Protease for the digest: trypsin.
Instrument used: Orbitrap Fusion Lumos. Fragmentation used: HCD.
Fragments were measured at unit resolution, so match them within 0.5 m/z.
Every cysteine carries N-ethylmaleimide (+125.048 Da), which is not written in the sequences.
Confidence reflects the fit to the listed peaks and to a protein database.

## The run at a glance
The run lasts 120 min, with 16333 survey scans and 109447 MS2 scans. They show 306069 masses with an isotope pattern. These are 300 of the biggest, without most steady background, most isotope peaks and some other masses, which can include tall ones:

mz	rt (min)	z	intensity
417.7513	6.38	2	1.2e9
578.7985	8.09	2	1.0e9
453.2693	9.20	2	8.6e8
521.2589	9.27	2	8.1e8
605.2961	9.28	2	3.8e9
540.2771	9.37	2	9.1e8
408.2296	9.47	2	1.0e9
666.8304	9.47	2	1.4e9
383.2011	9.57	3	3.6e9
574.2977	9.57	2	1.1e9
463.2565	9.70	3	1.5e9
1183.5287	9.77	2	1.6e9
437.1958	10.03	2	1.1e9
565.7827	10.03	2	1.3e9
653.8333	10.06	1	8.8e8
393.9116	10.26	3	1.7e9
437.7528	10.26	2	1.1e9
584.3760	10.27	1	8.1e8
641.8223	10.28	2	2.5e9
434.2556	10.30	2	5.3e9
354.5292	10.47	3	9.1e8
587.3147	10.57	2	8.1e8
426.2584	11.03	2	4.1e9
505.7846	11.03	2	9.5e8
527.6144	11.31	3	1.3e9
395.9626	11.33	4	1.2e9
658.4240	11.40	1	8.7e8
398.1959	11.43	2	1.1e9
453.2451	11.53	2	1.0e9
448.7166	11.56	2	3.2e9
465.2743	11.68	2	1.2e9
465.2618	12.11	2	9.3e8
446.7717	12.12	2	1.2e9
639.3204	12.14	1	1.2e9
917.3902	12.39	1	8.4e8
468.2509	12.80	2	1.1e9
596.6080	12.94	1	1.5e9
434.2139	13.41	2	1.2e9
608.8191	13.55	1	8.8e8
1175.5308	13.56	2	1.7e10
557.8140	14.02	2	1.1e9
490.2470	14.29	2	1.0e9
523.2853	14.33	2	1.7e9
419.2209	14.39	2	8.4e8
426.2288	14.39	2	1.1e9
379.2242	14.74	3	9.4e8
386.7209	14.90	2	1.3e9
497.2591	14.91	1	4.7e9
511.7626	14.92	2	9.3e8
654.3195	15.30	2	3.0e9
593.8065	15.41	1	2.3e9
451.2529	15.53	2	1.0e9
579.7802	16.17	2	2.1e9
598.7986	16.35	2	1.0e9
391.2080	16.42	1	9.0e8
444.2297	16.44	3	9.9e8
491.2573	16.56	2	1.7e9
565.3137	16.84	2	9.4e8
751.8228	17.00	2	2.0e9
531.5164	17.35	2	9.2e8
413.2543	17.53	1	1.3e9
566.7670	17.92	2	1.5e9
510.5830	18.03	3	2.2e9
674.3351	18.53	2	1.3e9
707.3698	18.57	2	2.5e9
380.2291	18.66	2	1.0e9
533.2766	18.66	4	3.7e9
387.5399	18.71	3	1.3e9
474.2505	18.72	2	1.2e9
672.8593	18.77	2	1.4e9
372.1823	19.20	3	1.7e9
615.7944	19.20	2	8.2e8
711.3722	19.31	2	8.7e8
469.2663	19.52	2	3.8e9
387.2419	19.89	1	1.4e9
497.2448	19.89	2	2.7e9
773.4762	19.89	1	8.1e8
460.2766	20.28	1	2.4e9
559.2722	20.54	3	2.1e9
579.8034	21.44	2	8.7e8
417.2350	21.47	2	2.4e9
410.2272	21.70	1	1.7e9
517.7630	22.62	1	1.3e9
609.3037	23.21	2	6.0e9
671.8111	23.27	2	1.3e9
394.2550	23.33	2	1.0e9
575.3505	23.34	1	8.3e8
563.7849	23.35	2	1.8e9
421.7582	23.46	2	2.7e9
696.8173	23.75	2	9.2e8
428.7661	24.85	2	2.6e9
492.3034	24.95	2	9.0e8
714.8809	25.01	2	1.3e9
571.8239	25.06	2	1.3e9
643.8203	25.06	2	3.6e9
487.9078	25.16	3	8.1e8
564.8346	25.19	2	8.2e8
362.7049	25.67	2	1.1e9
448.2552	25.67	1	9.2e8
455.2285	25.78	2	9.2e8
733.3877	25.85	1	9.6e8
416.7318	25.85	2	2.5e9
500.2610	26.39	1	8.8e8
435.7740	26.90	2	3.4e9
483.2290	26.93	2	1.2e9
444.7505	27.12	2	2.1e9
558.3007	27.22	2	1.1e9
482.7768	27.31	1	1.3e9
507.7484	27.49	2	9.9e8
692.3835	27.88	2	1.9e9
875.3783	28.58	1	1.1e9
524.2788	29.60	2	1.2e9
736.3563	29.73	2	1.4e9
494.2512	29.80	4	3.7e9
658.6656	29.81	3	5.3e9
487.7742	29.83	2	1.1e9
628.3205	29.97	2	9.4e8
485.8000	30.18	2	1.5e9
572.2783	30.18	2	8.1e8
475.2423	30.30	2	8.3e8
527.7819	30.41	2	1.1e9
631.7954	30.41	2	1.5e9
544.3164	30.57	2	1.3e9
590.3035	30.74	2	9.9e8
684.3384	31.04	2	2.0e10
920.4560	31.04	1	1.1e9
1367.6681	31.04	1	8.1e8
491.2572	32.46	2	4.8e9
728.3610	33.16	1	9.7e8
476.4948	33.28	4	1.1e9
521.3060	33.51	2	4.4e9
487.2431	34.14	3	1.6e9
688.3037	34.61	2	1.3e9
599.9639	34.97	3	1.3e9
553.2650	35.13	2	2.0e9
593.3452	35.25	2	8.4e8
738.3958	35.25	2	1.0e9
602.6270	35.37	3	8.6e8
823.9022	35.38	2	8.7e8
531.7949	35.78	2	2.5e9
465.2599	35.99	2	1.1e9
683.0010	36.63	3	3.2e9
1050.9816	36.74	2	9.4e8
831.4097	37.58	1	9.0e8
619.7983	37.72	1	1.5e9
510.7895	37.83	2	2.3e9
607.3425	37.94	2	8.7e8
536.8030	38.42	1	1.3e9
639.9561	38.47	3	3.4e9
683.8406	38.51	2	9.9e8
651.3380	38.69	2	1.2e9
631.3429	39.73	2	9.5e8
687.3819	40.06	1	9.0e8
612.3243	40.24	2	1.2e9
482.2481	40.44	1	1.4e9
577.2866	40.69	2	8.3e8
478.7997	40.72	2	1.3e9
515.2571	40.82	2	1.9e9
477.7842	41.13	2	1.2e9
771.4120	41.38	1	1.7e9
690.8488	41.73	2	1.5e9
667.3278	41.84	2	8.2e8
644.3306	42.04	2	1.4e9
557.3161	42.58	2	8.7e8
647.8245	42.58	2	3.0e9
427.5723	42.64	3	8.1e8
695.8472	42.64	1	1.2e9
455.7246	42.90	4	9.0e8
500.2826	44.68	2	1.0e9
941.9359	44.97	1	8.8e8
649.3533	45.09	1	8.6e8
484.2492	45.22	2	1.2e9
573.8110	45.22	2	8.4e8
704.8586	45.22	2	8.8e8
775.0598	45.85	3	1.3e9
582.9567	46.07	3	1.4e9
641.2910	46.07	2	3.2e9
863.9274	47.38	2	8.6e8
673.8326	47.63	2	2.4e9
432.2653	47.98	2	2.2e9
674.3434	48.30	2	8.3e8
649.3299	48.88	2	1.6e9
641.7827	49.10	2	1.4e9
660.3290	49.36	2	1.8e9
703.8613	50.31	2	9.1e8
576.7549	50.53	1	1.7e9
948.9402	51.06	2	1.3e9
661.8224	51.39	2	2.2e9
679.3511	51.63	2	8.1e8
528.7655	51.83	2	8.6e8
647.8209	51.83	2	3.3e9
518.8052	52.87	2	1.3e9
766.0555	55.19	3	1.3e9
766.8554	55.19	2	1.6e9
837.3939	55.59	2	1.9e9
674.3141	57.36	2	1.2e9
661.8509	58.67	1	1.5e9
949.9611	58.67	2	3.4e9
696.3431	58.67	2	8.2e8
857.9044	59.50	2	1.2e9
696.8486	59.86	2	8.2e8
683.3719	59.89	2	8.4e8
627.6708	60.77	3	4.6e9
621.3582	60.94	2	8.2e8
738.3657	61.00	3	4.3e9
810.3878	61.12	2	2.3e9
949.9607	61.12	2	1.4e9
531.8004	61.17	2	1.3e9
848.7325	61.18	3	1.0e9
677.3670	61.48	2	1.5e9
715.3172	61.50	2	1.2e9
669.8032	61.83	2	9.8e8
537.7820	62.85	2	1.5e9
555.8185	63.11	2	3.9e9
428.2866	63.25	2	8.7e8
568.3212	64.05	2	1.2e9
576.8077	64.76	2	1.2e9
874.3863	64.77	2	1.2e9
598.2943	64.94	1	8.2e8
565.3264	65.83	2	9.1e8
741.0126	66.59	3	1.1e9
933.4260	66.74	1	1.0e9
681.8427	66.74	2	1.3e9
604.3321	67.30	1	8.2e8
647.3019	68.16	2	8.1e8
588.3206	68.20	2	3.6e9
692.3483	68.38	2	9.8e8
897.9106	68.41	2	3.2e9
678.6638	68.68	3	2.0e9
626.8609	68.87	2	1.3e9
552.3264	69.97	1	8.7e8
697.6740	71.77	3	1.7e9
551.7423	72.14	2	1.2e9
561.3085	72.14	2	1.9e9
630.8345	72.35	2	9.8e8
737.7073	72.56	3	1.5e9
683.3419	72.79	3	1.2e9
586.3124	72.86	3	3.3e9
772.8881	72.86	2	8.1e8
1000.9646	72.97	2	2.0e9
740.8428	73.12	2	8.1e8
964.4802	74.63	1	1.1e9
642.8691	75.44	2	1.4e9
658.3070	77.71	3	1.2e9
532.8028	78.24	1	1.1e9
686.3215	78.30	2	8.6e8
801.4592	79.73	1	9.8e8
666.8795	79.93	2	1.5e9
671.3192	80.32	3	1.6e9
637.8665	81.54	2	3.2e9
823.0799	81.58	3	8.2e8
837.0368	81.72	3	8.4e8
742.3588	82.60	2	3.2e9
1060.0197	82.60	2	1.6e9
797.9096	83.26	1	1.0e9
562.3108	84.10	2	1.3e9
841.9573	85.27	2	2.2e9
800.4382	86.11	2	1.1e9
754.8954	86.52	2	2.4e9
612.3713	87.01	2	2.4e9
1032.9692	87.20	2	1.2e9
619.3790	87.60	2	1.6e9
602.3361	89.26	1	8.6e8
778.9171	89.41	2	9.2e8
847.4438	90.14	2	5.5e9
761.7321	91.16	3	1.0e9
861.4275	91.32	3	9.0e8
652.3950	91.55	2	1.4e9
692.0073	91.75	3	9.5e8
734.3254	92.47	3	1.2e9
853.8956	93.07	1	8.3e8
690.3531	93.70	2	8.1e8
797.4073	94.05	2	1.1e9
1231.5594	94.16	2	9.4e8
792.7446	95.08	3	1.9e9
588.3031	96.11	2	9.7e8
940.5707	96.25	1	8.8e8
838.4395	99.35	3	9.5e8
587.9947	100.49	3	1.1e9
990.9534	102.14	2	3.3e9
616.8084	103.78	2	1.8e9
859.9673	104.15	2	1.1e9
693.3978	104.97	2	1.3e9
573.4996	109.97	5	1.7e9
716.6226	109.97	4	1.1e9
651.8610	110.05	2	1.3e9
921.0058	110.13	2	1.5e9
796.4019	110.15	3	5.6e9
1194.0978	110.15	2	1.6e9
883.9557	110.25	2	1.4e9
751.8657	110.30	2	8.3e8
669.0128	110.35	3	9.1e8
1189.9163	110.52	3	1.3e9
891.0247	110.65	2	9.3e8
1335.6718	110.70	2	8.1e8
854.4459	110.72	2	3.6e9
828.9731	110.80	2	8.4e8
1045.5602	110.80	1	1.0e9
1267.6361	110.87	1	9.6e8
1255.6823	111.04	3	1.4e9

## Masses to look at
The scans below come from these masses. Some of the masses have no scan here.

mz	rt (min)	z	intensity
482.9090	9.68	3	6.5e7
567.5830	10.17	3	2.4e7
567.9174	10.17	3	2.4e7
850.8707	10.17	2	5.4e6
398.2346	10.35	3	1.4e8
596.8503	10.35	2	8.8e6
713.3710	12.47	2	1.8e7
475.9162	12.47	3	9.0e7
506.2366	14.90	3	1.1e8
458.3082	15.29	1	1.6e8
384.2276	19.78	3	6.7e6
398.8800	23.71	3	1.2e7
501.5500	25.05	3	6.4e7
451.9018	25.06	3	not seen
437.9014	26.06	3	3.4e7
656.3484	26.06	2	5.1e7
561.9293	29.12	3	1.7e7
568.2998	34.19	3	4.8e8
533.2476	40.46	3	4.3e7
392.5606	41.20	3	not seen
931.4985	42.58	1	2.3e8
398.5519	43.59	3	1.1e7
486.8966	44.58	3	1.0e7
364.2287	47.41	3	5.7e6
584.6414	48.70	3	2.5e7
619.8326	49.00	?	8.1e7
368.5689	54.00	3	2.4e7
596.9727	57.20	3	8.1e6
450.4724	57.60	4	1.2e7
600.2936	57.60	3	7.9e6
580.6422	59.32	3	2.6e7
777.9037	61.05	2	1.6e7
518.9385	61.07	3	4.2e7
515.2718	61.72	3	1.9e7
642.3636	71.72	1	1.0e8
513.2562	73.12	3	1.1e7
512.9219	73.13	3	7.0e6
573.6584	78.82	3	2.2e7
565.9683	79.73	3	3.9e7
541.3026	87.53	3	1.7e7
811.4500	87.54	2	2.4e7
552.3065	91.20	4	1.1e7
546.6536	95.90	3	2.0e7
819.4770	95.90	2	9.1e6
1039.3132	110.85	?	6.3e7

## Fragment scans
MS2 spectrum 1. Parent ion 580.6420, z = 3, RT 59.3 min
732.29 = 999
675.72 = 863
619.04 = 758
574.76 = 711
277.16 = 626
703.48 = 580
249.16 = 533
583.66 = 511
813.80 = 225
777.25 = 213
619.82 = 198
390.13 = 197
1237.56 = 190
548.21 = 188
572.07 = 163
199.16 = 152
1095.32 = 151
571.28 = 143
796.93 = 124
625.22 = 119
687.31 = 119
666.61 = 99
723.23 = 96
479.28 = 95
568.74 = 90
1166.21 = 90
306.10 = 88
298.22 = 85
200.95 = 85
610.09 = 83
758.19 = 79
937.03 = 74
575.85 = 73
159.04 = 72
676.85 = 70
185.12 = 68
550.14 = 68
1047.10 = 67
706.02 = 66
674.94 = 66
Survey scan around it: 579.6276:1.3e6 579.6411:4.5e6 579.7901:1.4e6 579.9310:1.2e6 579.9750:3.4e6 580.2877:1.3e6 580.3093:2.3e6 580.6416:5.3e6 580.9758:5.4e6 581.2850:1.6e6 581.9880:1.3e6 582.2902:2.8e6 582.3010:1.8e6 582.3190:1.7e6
Candidate peptides:
  IYIIAAGTSYHAGFGAK, 99%
Fragment annotation: 200.95 [y2-NH3], 249.16 [a2], 277.16 [b2], 390.13 [b3], 479.28 [y5], 548.21 [y11++], 550.14 [y6], 574.76 [precursor-H2O+++], 583.66 [y12++], 619.04 [y13++], 675.72 [y14++], 687.31 [y7], 732.29 [y15++], 813.80 [y16++], 1095.32 [y11], 1237.56 [y13]

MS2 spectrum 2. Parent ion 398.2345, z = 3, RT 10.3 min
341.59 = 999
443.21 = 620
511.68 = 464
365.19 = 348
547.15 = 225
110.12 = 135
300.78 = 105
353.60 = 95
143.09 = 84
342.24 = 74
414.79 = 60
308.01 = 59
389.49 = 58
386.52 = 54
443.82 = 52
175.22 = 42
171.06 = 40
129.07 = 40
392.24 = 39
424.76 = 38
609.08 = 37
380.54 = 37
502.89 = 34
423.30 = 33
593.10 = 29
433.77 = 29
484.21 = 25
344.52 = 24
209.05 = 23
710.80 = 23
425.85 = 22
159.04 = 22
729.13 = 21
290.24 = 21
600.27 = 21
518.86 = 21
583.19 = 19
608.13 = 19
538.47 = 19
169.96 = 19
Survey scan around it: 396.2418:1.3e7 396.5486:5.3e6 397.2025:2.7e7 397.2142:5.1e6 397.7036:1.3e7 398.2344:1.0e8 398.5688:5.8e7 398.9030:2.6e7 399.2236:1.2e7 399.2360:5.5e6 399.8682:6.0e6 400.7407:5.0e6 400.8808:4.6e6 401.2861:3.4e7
Candidate peptides:
  VAHGVEVAVRR, 99%
Fragment annotation: 110.12 [immonium H], 143.09 [a2], 171.06 [b2], 175.22 [y1], 300.78 [y5++], 308.01 [b3], 341.59 [y9+++], 365.19 [b4 or y6++], 414.79 [y7++], 443.21 [y8++], 484.21 [y4-NH3], 511.68 [y9++], 547.15 [y10++], 600.27 [y5]

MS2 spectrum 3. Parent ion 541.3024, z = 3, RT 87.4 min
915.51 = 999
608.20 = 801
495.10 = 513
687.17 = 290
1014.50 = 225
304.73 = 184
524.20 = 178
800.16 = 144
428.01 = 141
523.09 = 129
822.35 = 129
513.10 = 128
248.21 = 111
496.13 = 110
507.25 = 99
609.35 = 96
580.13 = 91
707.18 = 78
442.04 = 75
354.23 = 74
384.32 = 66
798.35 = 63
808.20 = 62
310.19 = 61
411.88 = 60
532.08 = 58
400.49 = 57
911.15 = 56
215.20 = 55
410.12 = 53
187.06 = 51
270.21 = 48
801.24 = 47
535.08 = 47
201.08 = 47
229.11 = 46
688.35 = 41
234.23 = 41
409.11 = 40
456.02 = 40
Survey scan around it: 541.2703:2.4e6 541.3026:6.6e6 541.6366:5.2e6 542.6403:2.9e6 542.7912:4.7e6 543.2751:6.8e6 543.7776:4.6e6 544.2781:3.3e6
Candidate peptides:
  RLPQLVDIYDVYK, 99%
Fragment annotation: 248.21 [b4++], 270.21 [b2], 304.73 [b5++], 310.19 [y2], 354.23 [b6++], 400.49 [y6++], 409.11 [y3], 411.88 [b7++], 495.10 [b4], 496.13 [b4 isotope], 524.20 [y4], 580.13 [a5], 608.20 [b5], 609.35 [b5 isotope], 687.17 [y5], 688.35 [y5 isotope], 707.18 [b6], 800.16 [y6], 801.24 [y6 isotope], 822.35 [b7], 915.51 [y7], 1014.50 [y8]

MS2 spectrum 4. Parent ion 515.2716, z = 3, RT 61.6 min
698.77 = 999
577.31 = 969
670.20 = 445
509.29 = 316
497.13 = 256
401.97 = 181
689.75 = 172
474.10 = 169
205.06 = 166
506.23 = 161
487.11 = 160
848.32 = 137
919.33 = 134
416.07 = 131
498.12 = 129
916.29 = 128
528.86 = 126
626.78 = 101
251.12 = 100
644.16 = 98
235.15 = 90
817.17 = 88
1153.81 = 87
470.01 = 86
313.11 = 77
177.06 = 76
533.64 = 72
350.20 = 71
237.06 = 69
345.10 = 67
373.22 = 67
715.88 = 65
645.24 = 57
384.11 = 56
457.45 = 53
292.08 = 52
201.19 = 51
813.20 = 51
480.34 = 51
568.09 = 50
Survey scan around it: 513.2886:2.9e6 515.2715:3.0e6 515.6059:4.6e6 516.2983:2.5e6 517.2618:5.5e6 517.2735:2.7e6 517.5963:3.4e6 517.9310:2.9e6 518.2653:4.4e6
Candidate peptides:
  FGSVPHAGFGLGLER, 99%
Fragment annotation: 177.06 [a2], 205.06 [b2], 292.08 [b3], 313.11 [b6++], 373.22 [b4-H2O], 416.07 [y8-NH3++ or y8-H2O++], 470.01 [b5-H2O or b10-H2O++], 474.10 [y4], 509.29 [precursor-H2O+++], 528.86 [y10++], 568.09 [y11-H2O++], 577.31 [y11++], 626.78 [y12++], 644.16 [y6], 670.20 [y13++], 689.75 [y14-H2O++], 698.77 [y14++], 848.32 [y8], 919.33 [y9]

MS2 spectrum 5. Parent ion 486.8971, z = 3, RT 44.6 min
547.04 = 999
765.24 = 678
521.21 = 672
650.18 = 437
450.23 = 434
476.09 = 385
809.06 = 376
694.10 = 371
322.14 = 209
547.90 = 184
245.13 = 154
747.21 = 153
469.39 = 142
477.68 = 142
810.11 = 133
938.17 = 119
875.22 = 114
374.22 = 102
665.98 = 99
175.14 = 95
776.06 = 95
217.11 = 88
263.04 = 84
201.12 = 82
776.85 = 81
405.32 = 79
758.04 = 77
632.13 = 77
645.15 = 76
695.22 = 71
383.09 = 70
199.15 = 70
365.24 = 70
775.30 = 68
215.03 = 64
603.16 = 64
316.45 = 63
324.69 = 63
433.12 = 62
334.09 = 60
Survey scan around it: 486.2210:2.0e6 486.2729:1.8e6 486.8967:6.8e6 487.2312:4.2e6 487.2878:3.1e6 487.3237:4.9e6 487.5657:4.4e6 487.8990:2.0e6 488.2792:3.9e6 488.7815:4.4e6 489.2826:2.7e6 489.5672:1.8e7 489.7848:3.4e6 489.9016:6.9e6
Candidate peptides:
  RFGDAFDEAQFR, 99%
Fragment annotation: 175.14 [y1], 322.14 [y2], 374.22 [y6-H2O++], 383.09 [y6++], 405.32 [b7++], 433.12 [y3-NH3], 450.23 [y3], 469.39 [b8++], 476.09 [b4], 521.21 [y4], 547.04 [b5], 547.90 [b5 isotope], 632.13 [y5-H2O], 650.18 [y5], 694.10 [b6], 695.22 [b6 isotope], 747.21 [y6-H2O], 765.24 [y6], 809.06 [b7], 810.11 [b7 isotope], 938.17 [b8]

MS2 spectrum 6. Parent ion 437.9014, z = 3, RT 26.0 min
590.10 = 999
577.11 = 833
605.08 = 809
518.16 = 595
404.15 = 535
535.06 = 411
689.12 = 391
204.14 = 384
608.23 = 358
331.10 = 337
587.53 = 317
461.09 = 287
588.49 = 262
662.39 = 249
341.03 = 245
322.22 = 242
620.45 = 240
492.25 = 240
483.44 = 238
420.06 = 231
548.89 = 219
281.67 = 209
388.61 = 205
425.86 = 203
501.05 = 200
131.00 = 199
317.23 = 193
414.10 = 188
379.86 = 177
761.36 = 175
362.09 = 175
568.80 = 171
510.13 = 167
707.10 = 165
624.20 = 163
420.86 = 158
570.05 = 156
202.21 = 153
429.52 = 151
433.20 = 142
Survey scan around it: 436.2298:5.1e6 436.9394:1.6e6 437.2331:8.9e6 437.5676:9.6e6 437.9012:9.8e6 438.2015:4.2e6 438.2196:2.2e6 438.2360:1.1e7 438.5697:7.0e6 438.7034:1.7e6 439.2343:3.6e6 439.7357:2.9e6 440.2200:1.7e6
Candidate peptides:
  ELHVEVSNSLGK, 99%
Fragment annotation: 204.14 [y2], 317.23 [y3], 362.09 [b3-H2O], 404.15 [y4], 461.09 [b4-H2O], 518.16 [y5], 535.06 [y10++], 605.08 [y6], 608.23 [b5], 707.10 [b6]

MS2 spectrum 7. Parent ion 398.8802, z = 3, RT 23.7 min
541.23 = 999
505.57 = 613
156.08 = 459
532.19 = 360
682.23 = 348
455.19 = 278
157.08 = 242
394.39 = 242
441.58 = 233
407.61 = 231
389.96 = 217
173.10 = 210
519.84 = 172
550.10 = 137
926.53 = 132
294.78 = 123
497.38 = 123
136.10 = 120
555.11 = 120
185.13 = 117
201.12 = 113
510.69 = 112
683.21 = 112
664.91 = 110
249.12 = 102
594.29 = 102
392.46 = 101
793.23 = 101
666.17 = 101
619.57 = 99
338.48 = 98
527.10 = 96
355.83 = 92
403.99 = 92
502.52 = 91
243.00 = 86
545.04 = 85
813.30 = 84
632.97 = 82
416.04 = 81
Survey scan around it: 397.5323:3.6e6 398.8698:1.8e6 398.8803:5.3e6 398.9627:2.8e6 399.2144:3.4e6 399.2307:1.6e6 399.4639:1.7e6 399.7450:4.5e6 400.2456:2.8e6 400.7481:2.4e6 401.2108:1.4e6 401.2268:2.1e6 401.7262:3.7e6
Candidate peptides:
  IATVQHEFLH, 99%
Fragment annotation: 156.08 [y1], 185.13 [b2], 416.04 [y3], 505.57 [y8++], 532.19 [y9-H2O++], 541.23 [y9++], 545.04 [y4], 682.23 [y5], 683.21 [y5 isotope], 926.53 [b8]

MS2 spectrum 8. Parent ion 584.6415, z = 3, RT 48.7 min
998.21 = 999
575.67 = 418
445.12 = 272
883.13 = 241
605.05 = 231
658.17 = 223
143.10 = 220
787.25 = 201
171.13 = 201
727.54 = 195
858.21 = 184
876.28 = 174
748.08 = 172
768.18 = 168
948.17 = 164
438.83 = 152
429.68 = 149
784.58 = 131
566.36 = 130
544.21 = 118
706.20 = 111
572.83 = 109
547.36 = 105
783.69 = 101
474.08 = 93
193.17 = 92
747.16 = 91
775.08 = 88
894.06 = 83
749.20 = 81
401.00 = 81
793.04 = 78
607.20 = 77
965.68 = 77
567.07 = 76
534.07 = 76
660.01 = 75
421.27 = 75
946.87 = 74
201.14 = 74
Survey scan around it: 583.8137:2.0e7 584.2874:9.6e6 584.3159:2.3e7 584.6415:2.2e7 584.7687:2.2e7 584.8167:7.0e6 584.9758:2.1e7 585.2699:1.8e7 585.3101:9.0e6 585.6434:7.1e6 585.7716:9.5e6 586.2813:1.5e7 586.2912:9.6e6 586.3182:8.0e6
Candidate peptides:
  MGIHPAVSTAENVANIK, 99%
Fragment annotation: 429.68 [y8++], 445.12 [y4], 474.08 [b10-H2O++], 544.21 [y5], 605.05 [b12++], 607.20 [b6], 658.17 [y6], 706.20 [b7], 747.16 [b15++], 787.25 [y7], 858.21 [y8], 876.28 [b9-H2O]

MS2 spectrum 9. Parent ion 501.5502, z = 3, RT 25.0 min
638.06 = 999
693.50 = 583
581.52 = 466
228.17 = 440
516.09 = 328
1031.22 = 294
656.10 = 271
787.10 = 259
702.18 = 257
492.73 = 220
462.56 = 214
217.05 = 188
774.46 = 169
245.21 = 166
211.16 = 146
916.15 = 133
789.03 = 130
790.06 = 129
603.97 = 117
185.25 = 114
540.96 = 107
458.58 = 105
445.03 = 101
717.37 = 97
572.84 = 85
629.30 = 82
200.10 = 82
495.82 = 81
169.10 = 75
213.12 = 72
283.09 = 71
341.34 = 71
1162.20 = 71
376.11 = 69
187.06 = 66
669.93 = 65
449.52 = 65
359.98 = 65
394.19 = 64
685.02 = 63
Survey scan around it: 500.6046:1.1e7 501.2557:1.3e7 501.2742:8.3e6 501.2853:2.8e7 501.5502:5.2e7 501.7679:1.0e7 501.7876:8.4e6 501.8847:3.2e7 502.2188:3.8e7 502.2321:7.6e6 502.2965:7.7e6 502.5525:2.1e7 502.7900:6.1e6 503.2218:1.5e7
Candidate peptides:
  VQLMDEMDDNHR, 99%
Fragment annotation: 228.17 [b2], 394.19 [y6++], 449.52 [y7-H2O++], 458.58 [y7++], 516.09 [y8++], 540.96 [y4], 581.52 [y9++], 629.30 [y10-H2O++], 638.06 [y10++], 656.10 [y5], 702.18 [y11++], 787.10 [y6], 916.15 [y7], 1031.22 [y8], 1162.20 [y9]

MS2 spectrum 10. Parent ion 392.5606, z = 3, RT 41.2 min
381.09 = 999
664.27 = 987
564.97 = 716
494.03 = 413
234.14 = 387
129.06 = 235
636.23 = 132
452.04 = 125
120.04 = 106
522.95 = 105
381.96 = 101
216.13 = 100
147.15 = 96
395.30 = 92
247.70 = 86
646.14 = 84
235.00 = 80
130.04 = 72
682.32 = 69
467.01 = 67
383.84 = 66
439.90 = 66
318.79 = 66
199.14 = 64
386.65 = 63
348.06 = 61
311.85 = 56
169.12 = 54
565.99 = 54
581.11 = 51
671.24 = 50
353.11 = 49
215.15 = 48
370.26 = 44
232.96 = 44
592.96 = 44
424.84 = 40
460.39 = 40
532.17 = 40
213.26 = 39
Candidate peptides:
  ELKPDVIFSK, 99%
Fragment annotation: 120.04 [immonium F], 129.06 [y1-H2O], 147.15 [y1], 215.15 [a2], 216.13 [y2-H2O], 234.14 [y2], 247.70 [y4++], 353.11 [b3-H2O], 381.09 [y3], 381.96 [y3 isotope], 494.03 [y4], 664.27 [b6-H2O], 682.32 [b6]

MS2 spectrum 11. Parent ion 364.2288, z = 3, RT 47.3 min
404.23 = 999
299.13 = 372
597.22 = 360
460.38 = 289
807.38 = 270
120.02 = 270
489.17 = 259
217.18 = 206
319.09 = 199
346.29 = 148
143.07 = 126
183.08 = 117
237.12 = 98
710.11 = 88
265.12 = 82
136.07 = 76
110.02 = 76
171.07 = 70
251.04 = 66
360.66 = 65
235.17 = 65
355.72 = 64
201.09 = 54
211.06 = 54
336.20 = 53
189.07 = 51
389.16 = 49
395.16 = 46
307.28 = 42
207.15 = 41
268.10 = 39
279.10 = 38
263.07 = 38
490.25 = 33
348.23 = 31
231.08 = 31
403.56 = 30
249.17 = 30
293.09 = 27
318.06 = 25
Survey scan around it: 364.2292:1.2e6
Candidate peptides:
  IGLPIHAITR, 99%
Fragment annotation: 110.02 [immonium H], 143.07 [a2], 171.07 [b2], 299.13 [y5++], 355.72 [y6++], 389.16 [y3], 395.16 [y7-H2O++], 404.23 [y7++], 460.38 [y4 or y8++], 489.17 [y9++], 597.22 [y5], 807.38 [y7]

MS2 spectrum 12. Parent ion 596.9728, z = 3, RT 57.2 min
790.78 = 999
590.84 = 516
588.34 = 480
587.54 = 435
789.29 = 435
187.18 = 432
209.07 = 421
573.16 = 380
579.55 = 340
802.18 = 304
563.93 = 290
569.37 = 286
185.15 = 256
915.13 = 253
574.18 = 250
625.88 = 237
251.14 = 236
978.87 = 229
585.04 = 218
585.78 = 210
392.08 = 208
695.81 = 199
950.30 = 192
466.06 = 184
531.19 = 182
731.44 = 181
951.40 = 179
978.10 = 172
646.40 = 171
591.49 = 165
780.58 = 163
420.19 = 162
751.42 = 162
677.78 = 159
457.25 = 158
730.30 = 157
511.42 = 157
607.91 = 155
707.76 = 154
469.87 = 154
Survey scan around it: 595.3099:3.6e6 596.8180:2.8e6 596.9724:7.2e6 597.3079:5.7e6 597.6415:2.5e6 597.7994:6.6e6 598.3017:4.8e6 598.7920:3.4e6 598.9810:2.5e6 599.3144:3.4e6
Candidate peptides:
  AHAFFHQVEALYIDK, 60%
Fragment annotation: 209.07 [b2], 420.19 [b7++], 469.87 [b8++], 590.84 [precursor-H2O+++], 707.76 [b12++], 790.78 [y13++], 950.30 [y8]

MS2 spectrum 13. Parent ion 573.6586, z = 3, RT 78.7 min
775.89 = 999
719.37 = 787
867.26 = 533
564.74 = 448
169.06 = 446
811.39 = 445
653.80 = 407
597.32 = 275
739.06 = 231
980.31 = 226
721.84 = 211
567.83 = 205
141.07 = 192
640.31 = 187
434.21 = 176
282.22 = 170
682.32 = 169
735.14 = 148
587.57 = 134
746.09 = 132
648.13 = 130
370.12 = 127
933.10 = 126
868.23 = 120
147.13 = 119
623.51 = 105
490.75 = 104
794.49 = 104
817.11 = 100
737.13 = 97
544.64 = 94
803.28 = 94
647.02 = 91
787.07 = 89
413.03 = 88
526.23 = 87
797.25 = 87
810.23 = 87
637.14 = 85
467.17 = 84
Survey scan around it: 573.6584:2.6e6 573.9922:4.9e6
Candidate peptides:
  PAIMLNVLGQHVEAVK, 99%
Fragment annotation: 141.07 [a2], 147.13 [y1], 169.06 [b2], 282.22 [b3], 413.03 [b4], 434.21 [y8++], 490.75 [y9++], 526.23 [b5], 567.83 [precursor-H2O+++], 597.32 [y11++], 640.31 [b6], 653.80 [y12++], 682.32 [y6], 719.37 [y13++], 775.89 [y14++], 787.07 [b15++], 810.23 [y7], 811.39 [y15++], 867.26 [y8], 868.23 [y8 isotope]

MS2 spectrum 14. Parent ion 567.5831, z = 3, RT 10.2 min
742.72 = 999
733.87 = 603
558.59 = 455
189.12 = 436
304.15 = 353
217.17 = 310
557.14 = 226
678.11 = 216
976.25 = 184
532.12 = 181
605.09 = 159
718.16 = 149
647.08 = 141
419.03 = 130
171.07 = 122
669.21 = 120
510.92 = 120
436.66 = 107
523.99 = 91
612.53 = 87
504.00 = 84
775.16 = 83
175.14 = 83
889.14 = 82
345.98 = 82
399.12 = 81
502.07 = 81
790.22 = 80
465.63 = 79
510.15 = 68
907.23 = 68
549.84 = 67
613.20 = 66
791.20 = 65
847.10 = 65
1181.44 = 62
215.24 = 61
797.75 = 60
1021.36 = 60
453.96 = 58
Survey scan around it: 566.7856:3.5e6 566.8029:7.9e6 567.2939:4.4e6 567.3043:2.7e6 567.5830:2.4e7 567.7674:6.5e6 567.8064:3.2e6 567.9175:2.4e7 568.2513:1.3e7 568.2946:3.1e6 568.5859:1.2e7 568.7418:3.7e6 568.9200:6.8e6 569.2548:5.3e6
Candidate peptides:
  SEEIEHSNQDLDER, 99%
Fragment annotation: 175.14 [y1], 189.12 [a2], 217.17 [b2], 304.15 [y2], 345.98 [b3], 419.03 [y3], 436.66 [y7-NH3++ or y7-H2O++], 532.12 [y4], 557.14 [y9++], 612.53 [y10-H2O++], 647.08 [y5], 669.21 [y11-H2O++], 678.11 [y11++], 733.87 [y12-H2O++], 742.72 [y12++], 775.16 [y6], 889.14 [y7], 976.25 [y8]

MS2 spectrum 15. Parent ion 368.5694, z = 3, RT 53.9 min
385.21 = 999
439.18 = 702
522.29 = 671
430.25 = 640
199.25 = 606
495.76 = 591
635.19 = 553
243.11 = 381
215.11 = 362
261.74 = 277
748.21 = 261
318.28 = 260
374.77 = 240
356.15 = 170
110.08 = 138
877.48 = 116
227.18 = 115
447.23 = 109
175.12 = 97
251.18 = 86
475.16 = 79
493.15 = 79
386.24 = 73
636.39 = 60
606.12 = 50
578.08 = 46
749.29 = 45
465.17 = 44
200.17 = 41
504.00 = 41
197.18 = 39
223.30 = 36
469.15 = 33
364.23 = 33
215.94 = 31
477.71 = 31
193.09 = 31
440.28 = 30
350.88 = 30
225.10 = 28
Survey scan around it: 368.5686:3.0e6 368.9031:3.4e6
Candidate peptides:
  IIEILHPLR, 99%
Fragment annotation: 110.08 [immonium H], 175.12 [y1], 193.09 [y3++], 199.25 [a2], 227.18 [b2], 261.74 [y4++], 318.28 [y5++], 356.15 [b3], 374.77 [y6++], 385.21 [y3], 386.24 [y3 isotope], 430.25 [y7-H2O++], 439.18 [y7++], 465.17 [b8++], 469.15 [b4], 495.76 [y8++], 522.29 [y4], 877.48 [y7]

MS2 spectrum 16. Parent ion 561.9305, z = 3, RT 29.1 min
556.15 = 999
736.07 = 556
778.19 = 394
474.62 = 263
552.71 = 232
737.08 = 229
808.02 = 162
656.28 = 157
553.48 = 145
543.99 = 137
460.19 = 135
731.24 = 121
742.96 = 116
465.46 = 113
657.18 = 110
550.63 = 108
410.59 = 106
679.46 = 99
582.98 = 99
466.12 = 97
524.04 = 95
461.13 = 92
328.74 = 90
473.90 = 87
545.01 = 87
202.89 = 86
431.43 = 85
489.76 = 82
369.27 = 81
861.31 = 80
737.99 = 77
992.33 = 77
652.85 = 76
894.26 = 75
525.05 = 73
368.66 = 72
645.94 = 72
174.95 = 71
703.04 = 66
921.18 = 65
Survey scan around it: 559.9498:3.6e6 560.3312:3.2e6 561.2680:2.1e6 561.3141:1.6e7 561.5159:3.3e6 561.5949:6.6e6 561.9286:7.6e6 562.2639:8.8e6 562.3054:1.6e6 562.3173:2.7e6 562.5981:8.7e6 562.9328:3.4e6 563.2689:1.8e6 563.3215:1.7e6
Candidate peptides:
  KNEFHYQPDWYR via the M+1 peak, 95%
Fragment annotation: 174.95 [y1], 328.74 [b5++], 368.66 [y5++], 410.59 [b6++], 473.90 [b7++], 524.04 [y3], 582.98 [y8++], 656.28 [y9++ or b5], 736.07 [y5], 737.08 [y5 isotope], 778.19 [y11++]

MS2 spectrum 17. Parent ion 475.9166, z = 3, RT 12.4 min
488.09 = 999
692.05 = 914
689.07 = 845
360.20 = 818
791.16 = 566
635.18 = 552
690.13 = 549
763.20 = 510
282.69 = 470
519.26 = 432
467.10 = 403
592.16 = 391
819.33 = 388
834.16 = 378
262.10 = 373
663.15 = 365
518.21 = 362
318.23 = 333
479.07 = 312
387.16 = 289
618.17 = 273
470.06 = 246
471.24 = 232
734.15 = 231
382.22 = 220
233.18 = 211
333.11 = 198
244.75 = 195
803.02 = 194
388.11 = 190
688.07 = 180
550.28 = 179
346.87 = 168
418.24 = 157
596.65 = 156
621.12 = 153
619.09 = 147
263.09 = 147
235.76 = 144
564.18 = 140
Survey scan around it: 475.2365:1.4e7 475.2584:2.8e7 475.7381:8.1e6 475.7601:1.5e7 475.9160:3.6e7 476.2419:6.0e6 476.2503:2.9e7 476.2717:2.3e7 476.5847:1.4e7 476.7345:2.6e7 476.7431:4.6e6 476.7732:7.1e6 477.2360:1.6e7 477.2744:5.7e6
Candidate peptides:
  VGHNAIAAGFQGQR, 99%
Fragment annotation: 244.75 [y4++], 318.23 [y5++], 360.20 [y3], 382.22 [y7++], 387.16 [b9-H2O++], 479.07 [b5], 488.09 [y4], 564.18 [a6], 592.16 [b6], 618.17 [y5-NH3], 619.09 [y5-NH3 isotope], 635.18 [y5], 663.15 [b7], 692.05 [y6], 734.15 [b8], 763.20 [y7], 791.16 [b9], 834.16 [y8]

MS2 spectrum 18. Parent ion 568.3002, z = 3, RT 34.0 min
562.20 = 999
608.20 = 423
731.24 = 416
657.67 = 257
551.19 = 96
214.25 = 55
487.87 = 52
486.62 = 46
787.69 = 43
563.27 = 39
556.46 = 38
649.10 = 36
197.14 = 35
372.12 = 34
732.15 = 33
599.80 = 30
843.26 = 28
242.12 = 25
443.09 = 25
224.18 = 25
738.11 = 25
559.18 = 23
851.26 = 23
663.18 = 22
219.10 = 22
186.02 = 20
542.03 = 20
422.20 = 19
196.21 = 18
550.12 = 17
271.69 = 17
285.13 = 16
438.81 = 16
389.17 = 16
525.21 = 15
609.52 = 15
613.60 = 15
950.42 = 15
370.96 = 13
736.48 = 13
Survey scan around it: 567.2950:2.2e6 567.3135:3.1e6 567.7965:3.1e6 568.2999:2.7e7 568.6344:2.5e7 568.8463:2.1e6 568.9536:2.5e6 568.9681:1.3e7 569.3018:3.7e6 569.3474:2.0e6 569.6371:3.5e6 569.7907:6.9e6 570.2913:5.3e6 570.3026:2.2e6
Candidate peptides:
  QLFVNEESTIPNRR, 99%
Fragment annotation: 242.12 [b2], 372.12 [b3-NH3], 486.62 [y8++], 551.19 [y9++], 562.20 [precursor-H2O+++], 608.20 [y10++], 657.67 [y11++], 731.24 [b6 or y12++], 787.69 [y13++]

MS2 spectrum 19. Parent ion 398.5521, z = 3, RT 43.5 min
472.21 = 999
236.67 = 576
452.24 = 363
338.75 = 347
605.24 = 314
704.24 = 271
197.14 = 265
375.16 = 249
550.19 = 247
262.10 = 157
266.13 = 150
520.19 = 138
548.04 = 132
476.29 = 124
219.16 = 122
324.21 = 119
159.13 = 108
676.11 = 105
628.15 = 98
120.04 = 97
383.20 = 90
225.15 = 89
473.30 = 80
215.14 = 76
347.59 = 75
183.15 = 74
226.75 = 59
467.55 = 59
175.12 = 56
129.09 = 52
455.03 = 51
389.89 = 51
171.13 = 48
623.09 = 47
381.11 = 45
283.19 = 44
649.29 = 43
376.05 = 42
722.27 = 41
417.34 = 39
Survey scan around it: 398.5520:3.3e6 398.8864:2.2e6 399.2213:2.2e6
Candidate peptides:
  ELWHGVPLSR, 99%
Fragment annotation: 159.13 [immonium W], 175.12 [y1], 225.15 [b2-H2O], 236.67 [y4++], 262.10 [y2], 375.16 [y3], 376.05 [y3 isotope], 383.20 [y7++], 472.21 [y4], 473.30 [y4 isotope], 476.29 [y8++], 605.24 [b5-H2O], 623.09 [b5], 628.15 [y6], 704.24 [b6-H2O], 722.27 [b6]

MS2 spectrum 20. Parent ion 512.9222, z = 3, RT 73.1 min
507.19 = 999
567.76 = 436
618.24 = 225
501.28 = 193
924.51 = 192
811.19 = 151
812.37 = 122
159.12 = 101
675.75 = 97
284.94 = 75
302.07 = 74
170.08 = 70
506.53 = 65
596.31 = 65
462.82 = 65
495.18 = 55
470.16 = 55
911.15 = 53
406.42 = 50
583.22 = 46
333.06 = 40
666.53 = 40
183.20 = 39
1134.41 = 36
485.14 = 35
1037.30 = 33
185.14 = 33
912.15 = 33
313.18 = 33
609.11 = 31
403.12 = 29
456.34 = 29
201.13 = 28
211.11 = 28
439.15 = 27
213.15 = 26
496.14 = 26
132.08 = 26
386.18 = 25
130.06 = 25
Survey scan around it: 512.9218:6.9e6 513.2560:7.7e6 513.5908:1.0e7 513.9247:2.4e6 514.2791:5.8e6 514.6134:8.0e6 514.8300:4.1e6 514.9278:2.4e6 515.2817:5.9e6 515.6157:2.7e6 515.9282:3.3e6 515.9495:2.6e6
Candidate peptides:
  WDTPILCIHGEK, 99%
Fragment annotation: 159.12 [immonium W], 302.07 [b2], 333.06 [y3], 403.12 [b3], 462.82 [y7++], 470.16 [y4], 507.19 [precursor-H2O+++], 567.76 [y9++], 583.22 [y5], 618.24 [y10++], 675.75 [y11++], 811.19 [y6], 924.51 [y7], 1134.41 [y9]

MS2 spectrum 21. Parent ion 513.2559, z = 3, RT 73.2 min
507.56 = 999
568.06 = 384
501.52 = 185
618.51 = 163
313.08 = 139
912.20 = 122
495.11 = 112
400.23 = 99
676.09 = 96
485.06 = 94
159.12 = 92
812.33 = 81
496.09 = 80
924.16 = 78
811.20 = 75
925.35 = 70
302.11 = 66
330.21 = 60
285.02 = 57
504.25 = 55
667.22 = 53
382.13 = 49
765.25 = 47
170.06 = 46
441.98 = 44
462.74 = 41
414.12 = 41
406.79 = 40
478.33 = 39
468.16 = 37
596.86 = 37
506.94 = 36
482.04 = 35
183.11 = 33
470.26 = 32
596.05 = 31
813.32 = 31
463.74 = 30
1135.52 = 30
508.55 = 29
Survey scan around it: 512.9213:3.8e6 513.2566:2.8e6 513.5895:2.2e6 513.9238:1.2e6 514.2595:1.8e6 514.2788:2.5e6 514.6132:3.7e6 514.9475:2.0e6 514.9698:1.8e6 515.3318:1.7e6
Candidate peptides:
  WDTPILCIHGEK via the M+1 peak, 99%
Fragment annotation: 159.12 [immonium W], 302.11 [b2], 462.74 [y7++], 470.26 [y4], 482.04 [b4-H2O], 506.94 [precursor-H2O+++], 568.06 [y9++], 618.51 [y10++], 676.09 [y11++], 811.20 [y6], 924.16 [y7]

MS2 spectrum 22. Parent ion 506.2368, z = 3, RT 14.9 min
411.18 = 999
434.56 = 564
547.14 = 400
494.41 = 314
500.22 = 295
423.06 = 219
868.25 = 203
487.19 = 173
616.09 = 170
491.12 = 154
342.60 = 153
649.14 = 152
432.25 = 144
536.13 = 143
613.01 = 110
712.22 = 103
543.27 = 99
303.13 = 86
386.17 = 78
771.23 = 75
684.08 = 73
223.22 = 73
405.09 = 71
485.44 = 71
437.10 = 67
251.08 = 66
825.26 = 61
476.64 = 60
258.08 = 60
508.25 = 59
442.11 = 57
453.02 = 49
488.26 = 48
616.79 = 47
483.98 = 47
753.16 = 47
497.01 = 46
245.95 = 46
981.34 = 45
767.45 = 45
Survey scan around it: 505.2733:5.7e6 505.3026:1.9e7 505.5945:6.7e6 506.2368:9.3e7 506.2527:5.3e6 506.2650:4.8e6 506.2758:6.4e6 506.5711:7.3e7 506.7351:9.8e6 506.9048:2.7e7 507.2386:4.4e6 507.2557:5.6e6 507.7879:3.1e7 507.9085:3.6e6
Candidate peptides:
  GCHILPSHDEGAR, 99%
Fragment annotation: 245.95 [y2], 303.13 [y3], 342.60 [y6++], 386.17 [y7++], 405.09 [b3-H2O], 411.18 [y11+++], 423.06 [b3], 432.25 [y4], 434.56 [y8++], 476.64 [b8-H2O++], 487.19 [y12+++], 491.12 [y9++], 500.22 [precursor-H2O+++], 536.13 [b4], 543.27 [b9++], 547.14 [y5], 616.09 [y11++], 649.14 [b5], 684.08 [y6], 771.23 [y7], 868.25 [y8], 981.34 [y9]

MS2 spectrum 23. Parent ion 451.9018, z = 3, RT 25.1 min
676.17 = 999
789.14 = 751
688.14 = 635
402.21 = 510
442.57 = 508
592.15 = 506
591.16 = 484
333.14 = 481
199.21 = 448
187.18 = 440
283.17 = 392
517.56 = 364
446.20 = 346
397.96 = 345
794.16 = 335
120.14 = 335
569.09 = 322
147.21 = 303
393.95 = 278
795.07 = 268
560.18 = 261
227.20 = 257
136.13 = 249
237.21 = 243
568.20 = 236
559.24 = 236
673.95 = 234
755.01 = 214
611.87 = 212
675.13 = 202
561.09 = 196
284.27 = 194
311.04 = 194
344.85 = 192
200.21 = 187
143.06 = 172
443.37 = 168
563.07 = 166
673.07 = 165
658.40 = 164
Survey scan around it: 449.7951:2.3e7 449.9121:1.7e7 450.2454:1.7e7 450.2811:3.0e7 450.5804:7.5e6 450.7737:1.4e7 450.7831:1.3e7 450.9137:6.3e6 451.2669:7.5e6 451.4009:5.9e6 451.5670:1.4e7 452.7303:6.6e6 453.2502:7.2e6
Candidate peptides:
  VEHMAPEIIGEK via the M+1 peak, 99%
Fragment annotation: 147.21 [y1], 333.14 [y3], 344.85 [y6++], 397.96 [b7++], 446.20 [y4], 559.24 [y5], 563.07 [y10++], 568.20 [b5], 688.14 [y6], 794.16 [b7]

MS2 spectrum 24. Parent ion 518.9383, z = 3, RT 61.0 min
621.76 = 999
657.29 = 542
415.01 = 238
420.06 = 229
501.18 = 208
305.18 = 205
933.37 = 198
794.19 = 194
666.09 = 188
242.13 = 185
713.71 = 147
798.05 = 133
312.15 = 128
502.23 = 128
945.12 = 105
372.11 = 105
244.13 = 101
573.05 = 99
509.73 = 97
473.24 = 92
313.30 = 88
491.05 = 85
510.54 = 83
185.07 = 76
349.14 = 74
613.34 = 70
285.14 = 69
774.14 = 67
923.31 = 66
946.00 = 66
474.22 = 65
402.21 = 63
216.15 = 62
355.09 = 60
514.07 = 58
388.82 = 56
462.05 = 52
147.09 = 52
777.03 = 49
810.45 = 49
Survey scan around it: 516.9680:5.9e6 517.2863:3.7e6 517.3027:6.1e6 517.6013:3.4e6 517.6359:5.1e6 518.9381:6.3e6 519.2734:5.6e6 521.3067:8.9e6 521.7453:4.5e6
Candidate peptides:
  GAIAPSIFGNISDHR, 99%
Fragment annotation: 242.13 [b3], 285.14 [a4], 312.15 [y2], 415.01 [y11+++], 473.24 [y8++], 514.07 [y4], 573.05 [y10++], 621.76 [y11++], 657.29 [y12++], 713.71 [y13++]

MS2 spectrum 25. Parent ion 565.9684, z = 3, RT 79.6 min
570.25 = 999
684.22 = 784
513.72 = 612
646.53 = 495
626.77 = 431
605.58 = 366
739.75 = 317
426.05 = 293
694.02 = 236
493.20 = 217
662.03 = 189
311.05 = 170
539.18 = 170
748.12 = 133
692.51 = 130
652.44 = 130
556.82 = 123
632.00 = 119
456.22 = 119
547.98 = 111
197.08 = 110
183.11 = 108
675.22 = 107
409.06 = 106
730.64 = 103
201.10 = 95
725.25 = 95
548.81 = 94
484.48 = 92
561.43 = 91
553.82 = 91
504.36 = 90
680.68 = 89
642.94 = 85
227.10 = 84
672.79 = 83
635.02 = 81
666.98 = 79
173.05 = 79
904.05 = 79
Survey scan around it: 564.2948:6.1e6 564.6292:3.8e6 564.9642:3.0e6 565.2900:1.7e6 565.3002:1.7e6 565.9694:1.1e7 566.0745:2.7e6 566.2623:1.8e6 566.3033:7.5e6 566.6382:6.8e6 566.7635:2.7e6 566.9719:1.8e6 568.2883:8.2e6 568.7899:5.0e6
Candidate peptides:
  EAQDLLDSVHITLNK, 99%
Fragment annotation: 173.05 [a2], 183.11 [b2-H2O], 201.10 [b2], 311.05 [b3-H2O], 456.22 [y8++], 513.72 [y9++], 539.18 [b5-H2O], 561.43 [y10-H2O++], 570.25 [y10++], 626.77 [y11++], 662.03 [b12++], 684.22 [y12++], 725.25 [y6]

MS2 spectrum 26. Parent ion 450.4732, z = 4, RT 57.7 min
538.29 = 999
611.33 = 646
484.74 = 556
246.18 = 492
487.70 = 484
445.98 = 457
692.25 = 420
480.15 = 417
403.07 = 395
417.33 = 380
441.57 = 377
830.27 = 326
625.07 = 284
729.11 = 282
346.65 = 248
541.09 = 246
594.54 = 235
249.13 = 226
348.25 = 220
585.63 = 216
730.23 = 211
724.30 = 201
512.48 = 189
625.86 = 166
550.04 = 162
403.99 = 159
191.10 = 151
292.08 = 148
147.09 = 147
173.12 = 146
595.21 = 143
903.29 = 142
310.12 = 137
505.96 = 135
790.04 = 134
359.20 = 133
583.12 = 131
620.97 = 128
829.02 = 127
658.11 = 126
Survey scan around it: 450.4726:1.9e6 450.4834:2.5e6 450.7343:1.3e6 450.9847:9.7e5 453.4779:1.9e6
Candidate peptides:
  AFEAMPALYIADGHHR, 99%
Fragment annotation: 191.10 [a2], 346.65 [y6++], 348.25 [b3], 403.07 [y7++], 417.33 [y11+++], 445.98 [precursor-H2O++++], 484.74 [y8++ or y13+++], 505.96 [y4], 541.09 [y9++], 550.04 [b5], 625.07 [y11++], 692.25 [y6]

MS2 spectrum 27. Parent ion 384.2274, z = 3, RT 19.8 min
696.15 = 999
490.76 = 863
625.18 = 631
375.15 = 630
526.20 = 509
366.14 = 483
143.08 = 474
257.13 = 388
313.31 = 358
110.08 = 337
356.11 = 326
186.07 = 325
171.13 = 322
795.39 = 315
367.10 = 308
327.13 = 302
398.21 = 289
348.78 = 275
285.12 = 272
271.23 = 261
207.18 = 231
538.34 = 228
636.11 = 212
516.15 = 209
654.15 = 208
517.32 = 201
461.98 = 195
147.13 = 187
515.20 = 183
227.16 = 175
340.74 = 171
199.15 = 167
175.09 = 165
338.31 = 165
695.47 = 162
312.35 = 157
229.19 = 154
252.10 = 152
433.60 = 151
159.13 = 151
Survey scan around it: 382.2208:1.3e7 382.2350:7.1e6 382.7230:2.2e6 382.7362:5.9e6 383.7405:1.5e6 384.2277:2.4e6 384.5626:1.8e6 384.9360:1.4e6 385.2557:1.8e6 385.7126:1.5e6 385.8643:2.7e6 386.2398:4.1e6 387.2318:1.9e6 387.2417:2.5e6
Candidate peptides:
  VAGGAVASHILR, 99%
Fragment annotation: 110.08 [immonium H], 143.08 [a2], 171.13 [b2], 175.09 [y1], 285.12 [b4], 313.31 [y5++], 348.78 [y6++], 356.11 [b5], 398.21 [y7++], 433.60 [y8++], 490.76 [y10++], 526.20 [b7 or y11++], 538.34 [y4], 625.18 [y5], 696.15 [y6], 795.39 [y7]

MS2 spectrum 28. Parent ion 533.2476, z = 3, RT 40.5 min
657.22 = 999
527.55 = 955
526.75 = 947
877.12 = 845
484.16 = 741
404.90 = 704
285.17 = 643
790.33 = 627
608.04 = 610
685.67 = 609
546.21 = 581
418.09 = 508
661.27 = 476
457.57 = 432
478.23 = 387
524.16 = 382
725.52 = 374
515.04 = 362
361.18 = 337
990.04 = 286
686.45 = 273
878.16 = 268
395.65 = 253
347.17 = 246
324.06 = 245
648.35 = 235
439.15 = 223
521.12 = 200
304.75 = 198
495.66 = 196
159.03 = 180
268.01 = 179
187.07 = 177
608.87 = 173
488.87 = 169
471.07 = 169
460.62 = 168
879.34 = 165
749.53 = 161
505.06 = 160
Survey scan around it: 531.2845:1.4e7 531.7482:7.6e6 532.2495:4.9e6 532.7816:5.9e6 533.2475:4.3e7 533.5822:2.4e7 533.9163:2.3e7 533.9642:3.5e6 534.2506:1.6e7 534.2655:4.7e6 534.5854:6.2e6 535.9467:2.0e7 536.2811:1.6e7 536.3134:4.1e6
Candidate peptides:
  FHWHLSEDQGWR, 98%
Fragment annotation: 159.03 [immonium W], 285.17 [b2], 304.75 [b4++], 361.18 [y2], 395.65 [y6++ or b6-H2O++], 404.90 [b6++], 418.09 [y3], 439.15 [y7++], 471.07 [b3], 484.16 [y11+++], 495.66 [y8++], 526.75 [b8++], 527.55 [precursor-H2O+++], 546.21 [y4], 608.04 [b4], 608.87 [b4 isotope], 648.35 [y10-H2O++], 657.22 [y10++], 661.27 [y5], 725.52 [y11++], 790.33 [y6], 877.12 [y7], 878.16 [y7 isotope]

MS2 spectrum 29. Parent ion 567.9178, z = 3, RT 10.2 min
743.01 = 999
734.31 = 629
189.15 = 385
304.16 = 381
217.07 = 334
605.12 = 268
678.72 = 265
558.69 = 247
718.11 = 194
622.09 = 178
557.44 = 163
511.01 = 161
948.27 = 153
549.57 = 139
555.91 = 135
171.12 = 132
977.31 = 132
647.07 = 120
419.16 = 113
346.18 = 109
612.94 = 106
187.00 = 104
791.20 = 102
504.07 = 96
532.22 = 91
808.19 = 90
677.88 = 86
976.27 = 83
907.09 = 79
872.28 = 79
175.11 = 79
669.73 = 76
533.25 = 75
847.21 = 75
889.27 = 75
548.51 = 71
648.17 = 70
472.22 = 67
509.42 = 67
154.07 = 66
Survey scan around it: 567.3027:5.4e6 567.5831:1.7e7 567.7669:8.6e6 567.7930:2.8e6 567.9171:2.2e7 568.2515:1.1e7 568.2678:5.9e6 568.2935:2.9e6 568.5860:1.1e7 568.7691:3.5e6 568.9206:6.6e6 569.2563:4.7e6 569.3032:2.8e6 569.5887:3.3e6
Candidate peptides:
  SEEIEHSNQDLDER via the M+1 peak, 99%
Fragment annotation: 175.11 [y1], 189.15 [a2], 217.07 [b2], 304.16 [y2], 346.18 [b3], 419.16 [y3], 532.22 [y4], 557.44 [y9++], 612.94 [y10-H2O++], 622.09 [y10++], 678.72 [y11++], 734.31 [y12-H2O++ or y12-NH3++], 743.01 [y12++], 872.28 [y7-NH3], 889.27 [y7], 976.27 [y8]

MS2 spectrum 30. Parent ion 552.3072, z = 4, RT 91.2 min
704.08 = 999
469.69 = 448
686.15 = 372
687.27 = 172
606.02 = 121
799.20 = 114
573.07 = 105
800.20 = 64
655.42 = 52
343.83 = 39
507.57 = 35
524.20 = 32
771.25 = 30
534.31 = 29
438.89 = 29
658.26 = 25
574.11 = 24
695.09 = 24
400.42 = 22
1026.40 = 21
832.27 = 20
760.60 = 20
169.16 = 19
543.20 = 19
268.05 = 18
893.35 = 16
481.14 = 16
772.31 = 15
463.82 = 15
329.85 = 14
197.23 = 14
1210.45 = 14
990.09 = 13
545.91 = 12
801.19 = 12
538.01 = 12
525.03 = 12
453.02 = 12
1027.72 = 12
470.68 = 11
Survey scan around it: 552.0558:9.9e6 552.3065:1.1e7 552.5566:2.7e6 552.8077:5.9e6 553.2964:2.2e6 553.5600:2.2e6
Candidate peptides:
  RDPFGLIPVALGHEGTGEIVK via the M+1 peak, 90%
Fragment annotation: 469.69 [y14+++], 573.07 [b5], 574.11 [b5 isotope], 606.02 [y12++], 655.42 [y13++], 658.26 [a6], 686.15 [b6], 704.08 [y14++], 760.60 [y15++], 799.20 [b7], 800.20 [b7 isotope], 832.27 [y8], 1026.40 [y10], 1210.45 [y12]

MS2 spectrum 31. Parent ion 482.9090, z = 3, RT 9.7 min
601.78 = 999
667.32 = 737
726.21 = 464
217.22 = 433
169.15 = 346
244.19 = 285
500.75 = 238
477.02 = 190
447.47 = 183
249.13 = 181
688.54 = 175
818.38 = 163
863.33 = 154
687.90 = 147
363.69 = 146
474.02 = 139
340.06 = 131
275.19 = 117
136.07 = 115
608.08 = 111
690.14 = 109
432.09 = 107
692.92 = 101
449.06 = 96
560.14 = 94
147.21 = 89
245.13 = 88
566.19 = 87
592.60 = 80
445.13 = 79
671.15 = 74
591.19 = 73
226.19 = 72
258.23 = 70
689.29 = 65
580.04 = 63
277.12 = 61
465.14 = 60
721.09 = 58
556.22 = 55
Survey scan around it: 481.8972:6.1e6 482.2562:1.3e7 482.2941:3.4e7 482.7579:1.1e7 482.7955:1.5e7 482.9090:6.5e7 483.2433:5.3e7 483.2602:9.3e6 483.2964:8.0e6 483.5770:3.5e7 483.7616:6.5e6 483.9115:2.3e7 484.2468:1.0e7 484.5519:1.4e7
Candidate peptides:
  LMAMHHPFTHPK, 99%
Fragment annotation: 147.21 [y1], 217.22 [a2], 226.19 [y2-H2O], 244.19 [y2], 363.69 [y6++], 432.09 [y7++], 465.14 [y4-NH3], 477.02 [precursor-H2O+++], 500.75 [y8++], 556.22 [a5], 566.19 [y9++ or b5-H2O], 601.78 [y10++], 667.32 [y11++], 721.09 [b6], 726.21 [y6], 818.38 [b7], 863.33 [y7]

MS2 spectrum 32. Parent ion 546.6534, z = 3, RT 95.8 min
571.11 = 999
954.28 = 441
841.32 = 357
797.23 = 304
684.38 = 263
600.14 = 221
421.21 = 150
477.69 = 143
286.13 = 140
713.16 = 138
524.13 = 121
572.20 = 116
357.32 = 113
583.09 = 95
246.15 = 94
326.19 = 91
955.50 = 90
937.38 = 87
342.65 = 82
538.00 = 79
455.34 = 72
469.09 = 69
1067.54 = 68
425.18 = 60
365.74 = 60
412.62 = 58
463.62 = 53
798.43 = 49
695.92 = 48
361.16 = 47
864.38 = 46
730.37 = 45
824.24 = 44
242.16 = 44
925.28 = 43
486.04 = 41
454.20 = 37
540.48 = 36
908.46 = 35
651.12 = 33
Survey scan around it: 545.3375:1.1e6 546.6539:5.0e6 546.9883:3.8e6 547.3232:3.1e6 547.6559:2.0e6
Candidate peptides:
  KDELNLQLIPIDVK, 99%
Fragment annotation: 246.15 [y2], 286.13 [y5++], 342.65 [y6++], 357.32 [b6++], 361.16 [y3], 421.21 [b7++], 454.20 [y8-H2O++], 477.69 [b8++], 486.04 [b4], 571.11 [y5], 572.20 [y5 isotope], 583.09 [b5-NH3 or b10++], 600.14 [b5], 684.38 [y6], 713.16 [b6], 797.23 [y7], 798.43 [y7 isotope], 824.24 [b7-NH3], 841.32 [b7], 908.46 [y8-NH3], 925.28 [y8], 937.38 [b8-NH3], 954.28 [b8], 1067.54 [b9]

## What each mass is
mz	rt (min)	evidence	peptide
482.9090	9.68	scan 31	LMAMHHPFTHPK
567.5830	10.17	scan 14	SEEIEHSNQDLDER
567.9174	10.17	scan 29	SEEIEHSNQDLDER via the M+1 peak
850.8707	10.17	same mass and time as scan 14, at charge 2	SEEIEHSNQDLDER
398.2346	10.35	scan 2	VAHGVEVAVRR
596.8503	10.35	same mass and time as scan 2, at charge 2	VAHGVEVAVRR
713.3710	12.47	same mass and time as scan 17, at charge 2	VGHNAIAAGFQGQR
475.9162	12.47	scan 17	VGHNAIAAGFQGQR
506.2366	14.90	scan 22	GCHILPSHDEGAR
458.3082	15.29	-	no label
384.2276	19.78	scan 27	VAGGAVASHILR
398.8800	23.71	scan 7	IATVQHEFLH
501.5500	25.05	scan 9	VQLMDEMDDNHR
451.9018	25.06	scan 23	VEHMAPEIIGEK via the M+1 peak
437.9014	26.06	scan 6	ELHVEVSNSLGK
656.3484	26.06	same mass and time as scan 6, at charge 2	ELHVEVSNSLGK
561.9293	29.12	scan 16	KNEFHYQPDWYR via the M+1 peak
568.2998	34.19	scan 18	QLFVNEESTIPNRR
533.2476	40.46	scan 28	FHWHLSEDQGWR
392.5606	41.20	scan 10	ELKPDVIFSK
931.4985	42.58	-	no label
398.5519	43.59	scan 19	ELWHGVPLSR
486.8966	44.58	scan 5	RFGDAFDEAQFR
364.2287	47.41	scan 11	IGLPIHAITR
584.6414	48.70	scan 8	MGIHPAVSTAENVANIK
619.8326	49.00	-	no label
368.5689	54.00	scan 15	IIEILHPLR
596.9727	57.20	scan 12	AHAFFHQVEALYIDK (uncertain)
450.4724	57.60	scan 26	AFEAMPALYIADGHHR
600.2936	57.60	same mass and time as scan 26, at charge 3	AFEAMPALYIADGHHR
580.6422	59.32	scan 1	IYIIAAGTSYHAGFGAK
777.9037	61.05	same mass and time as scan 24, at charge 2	GAIAPSIFGNISDHR
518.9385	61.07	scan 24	GAIAPSIFGNISDHR
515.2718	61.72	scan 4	FGSVPHAGFGLGLER
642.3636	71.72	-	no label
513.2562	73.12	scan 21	WDTPILCIHGEK via the M+1 peak
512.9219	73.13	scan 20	WDTPILCIHGEK
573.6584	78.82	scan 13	PAIMLNVLGQHVEAVK
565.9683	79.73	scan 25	EAQDLLDSVHITLNK
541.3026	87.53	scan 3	RLPQLVDIYDVYK
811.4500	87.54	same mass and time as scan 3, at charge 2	RLPQLVDIYDVYK
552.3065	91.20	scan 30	RDPFGLIPVALGHEGTGEIVK via the M+1 peak
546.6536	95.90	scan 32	KDELNLQLIPIDVK
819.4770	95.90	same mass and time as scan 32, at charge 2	KDELNLQLIPIDVK
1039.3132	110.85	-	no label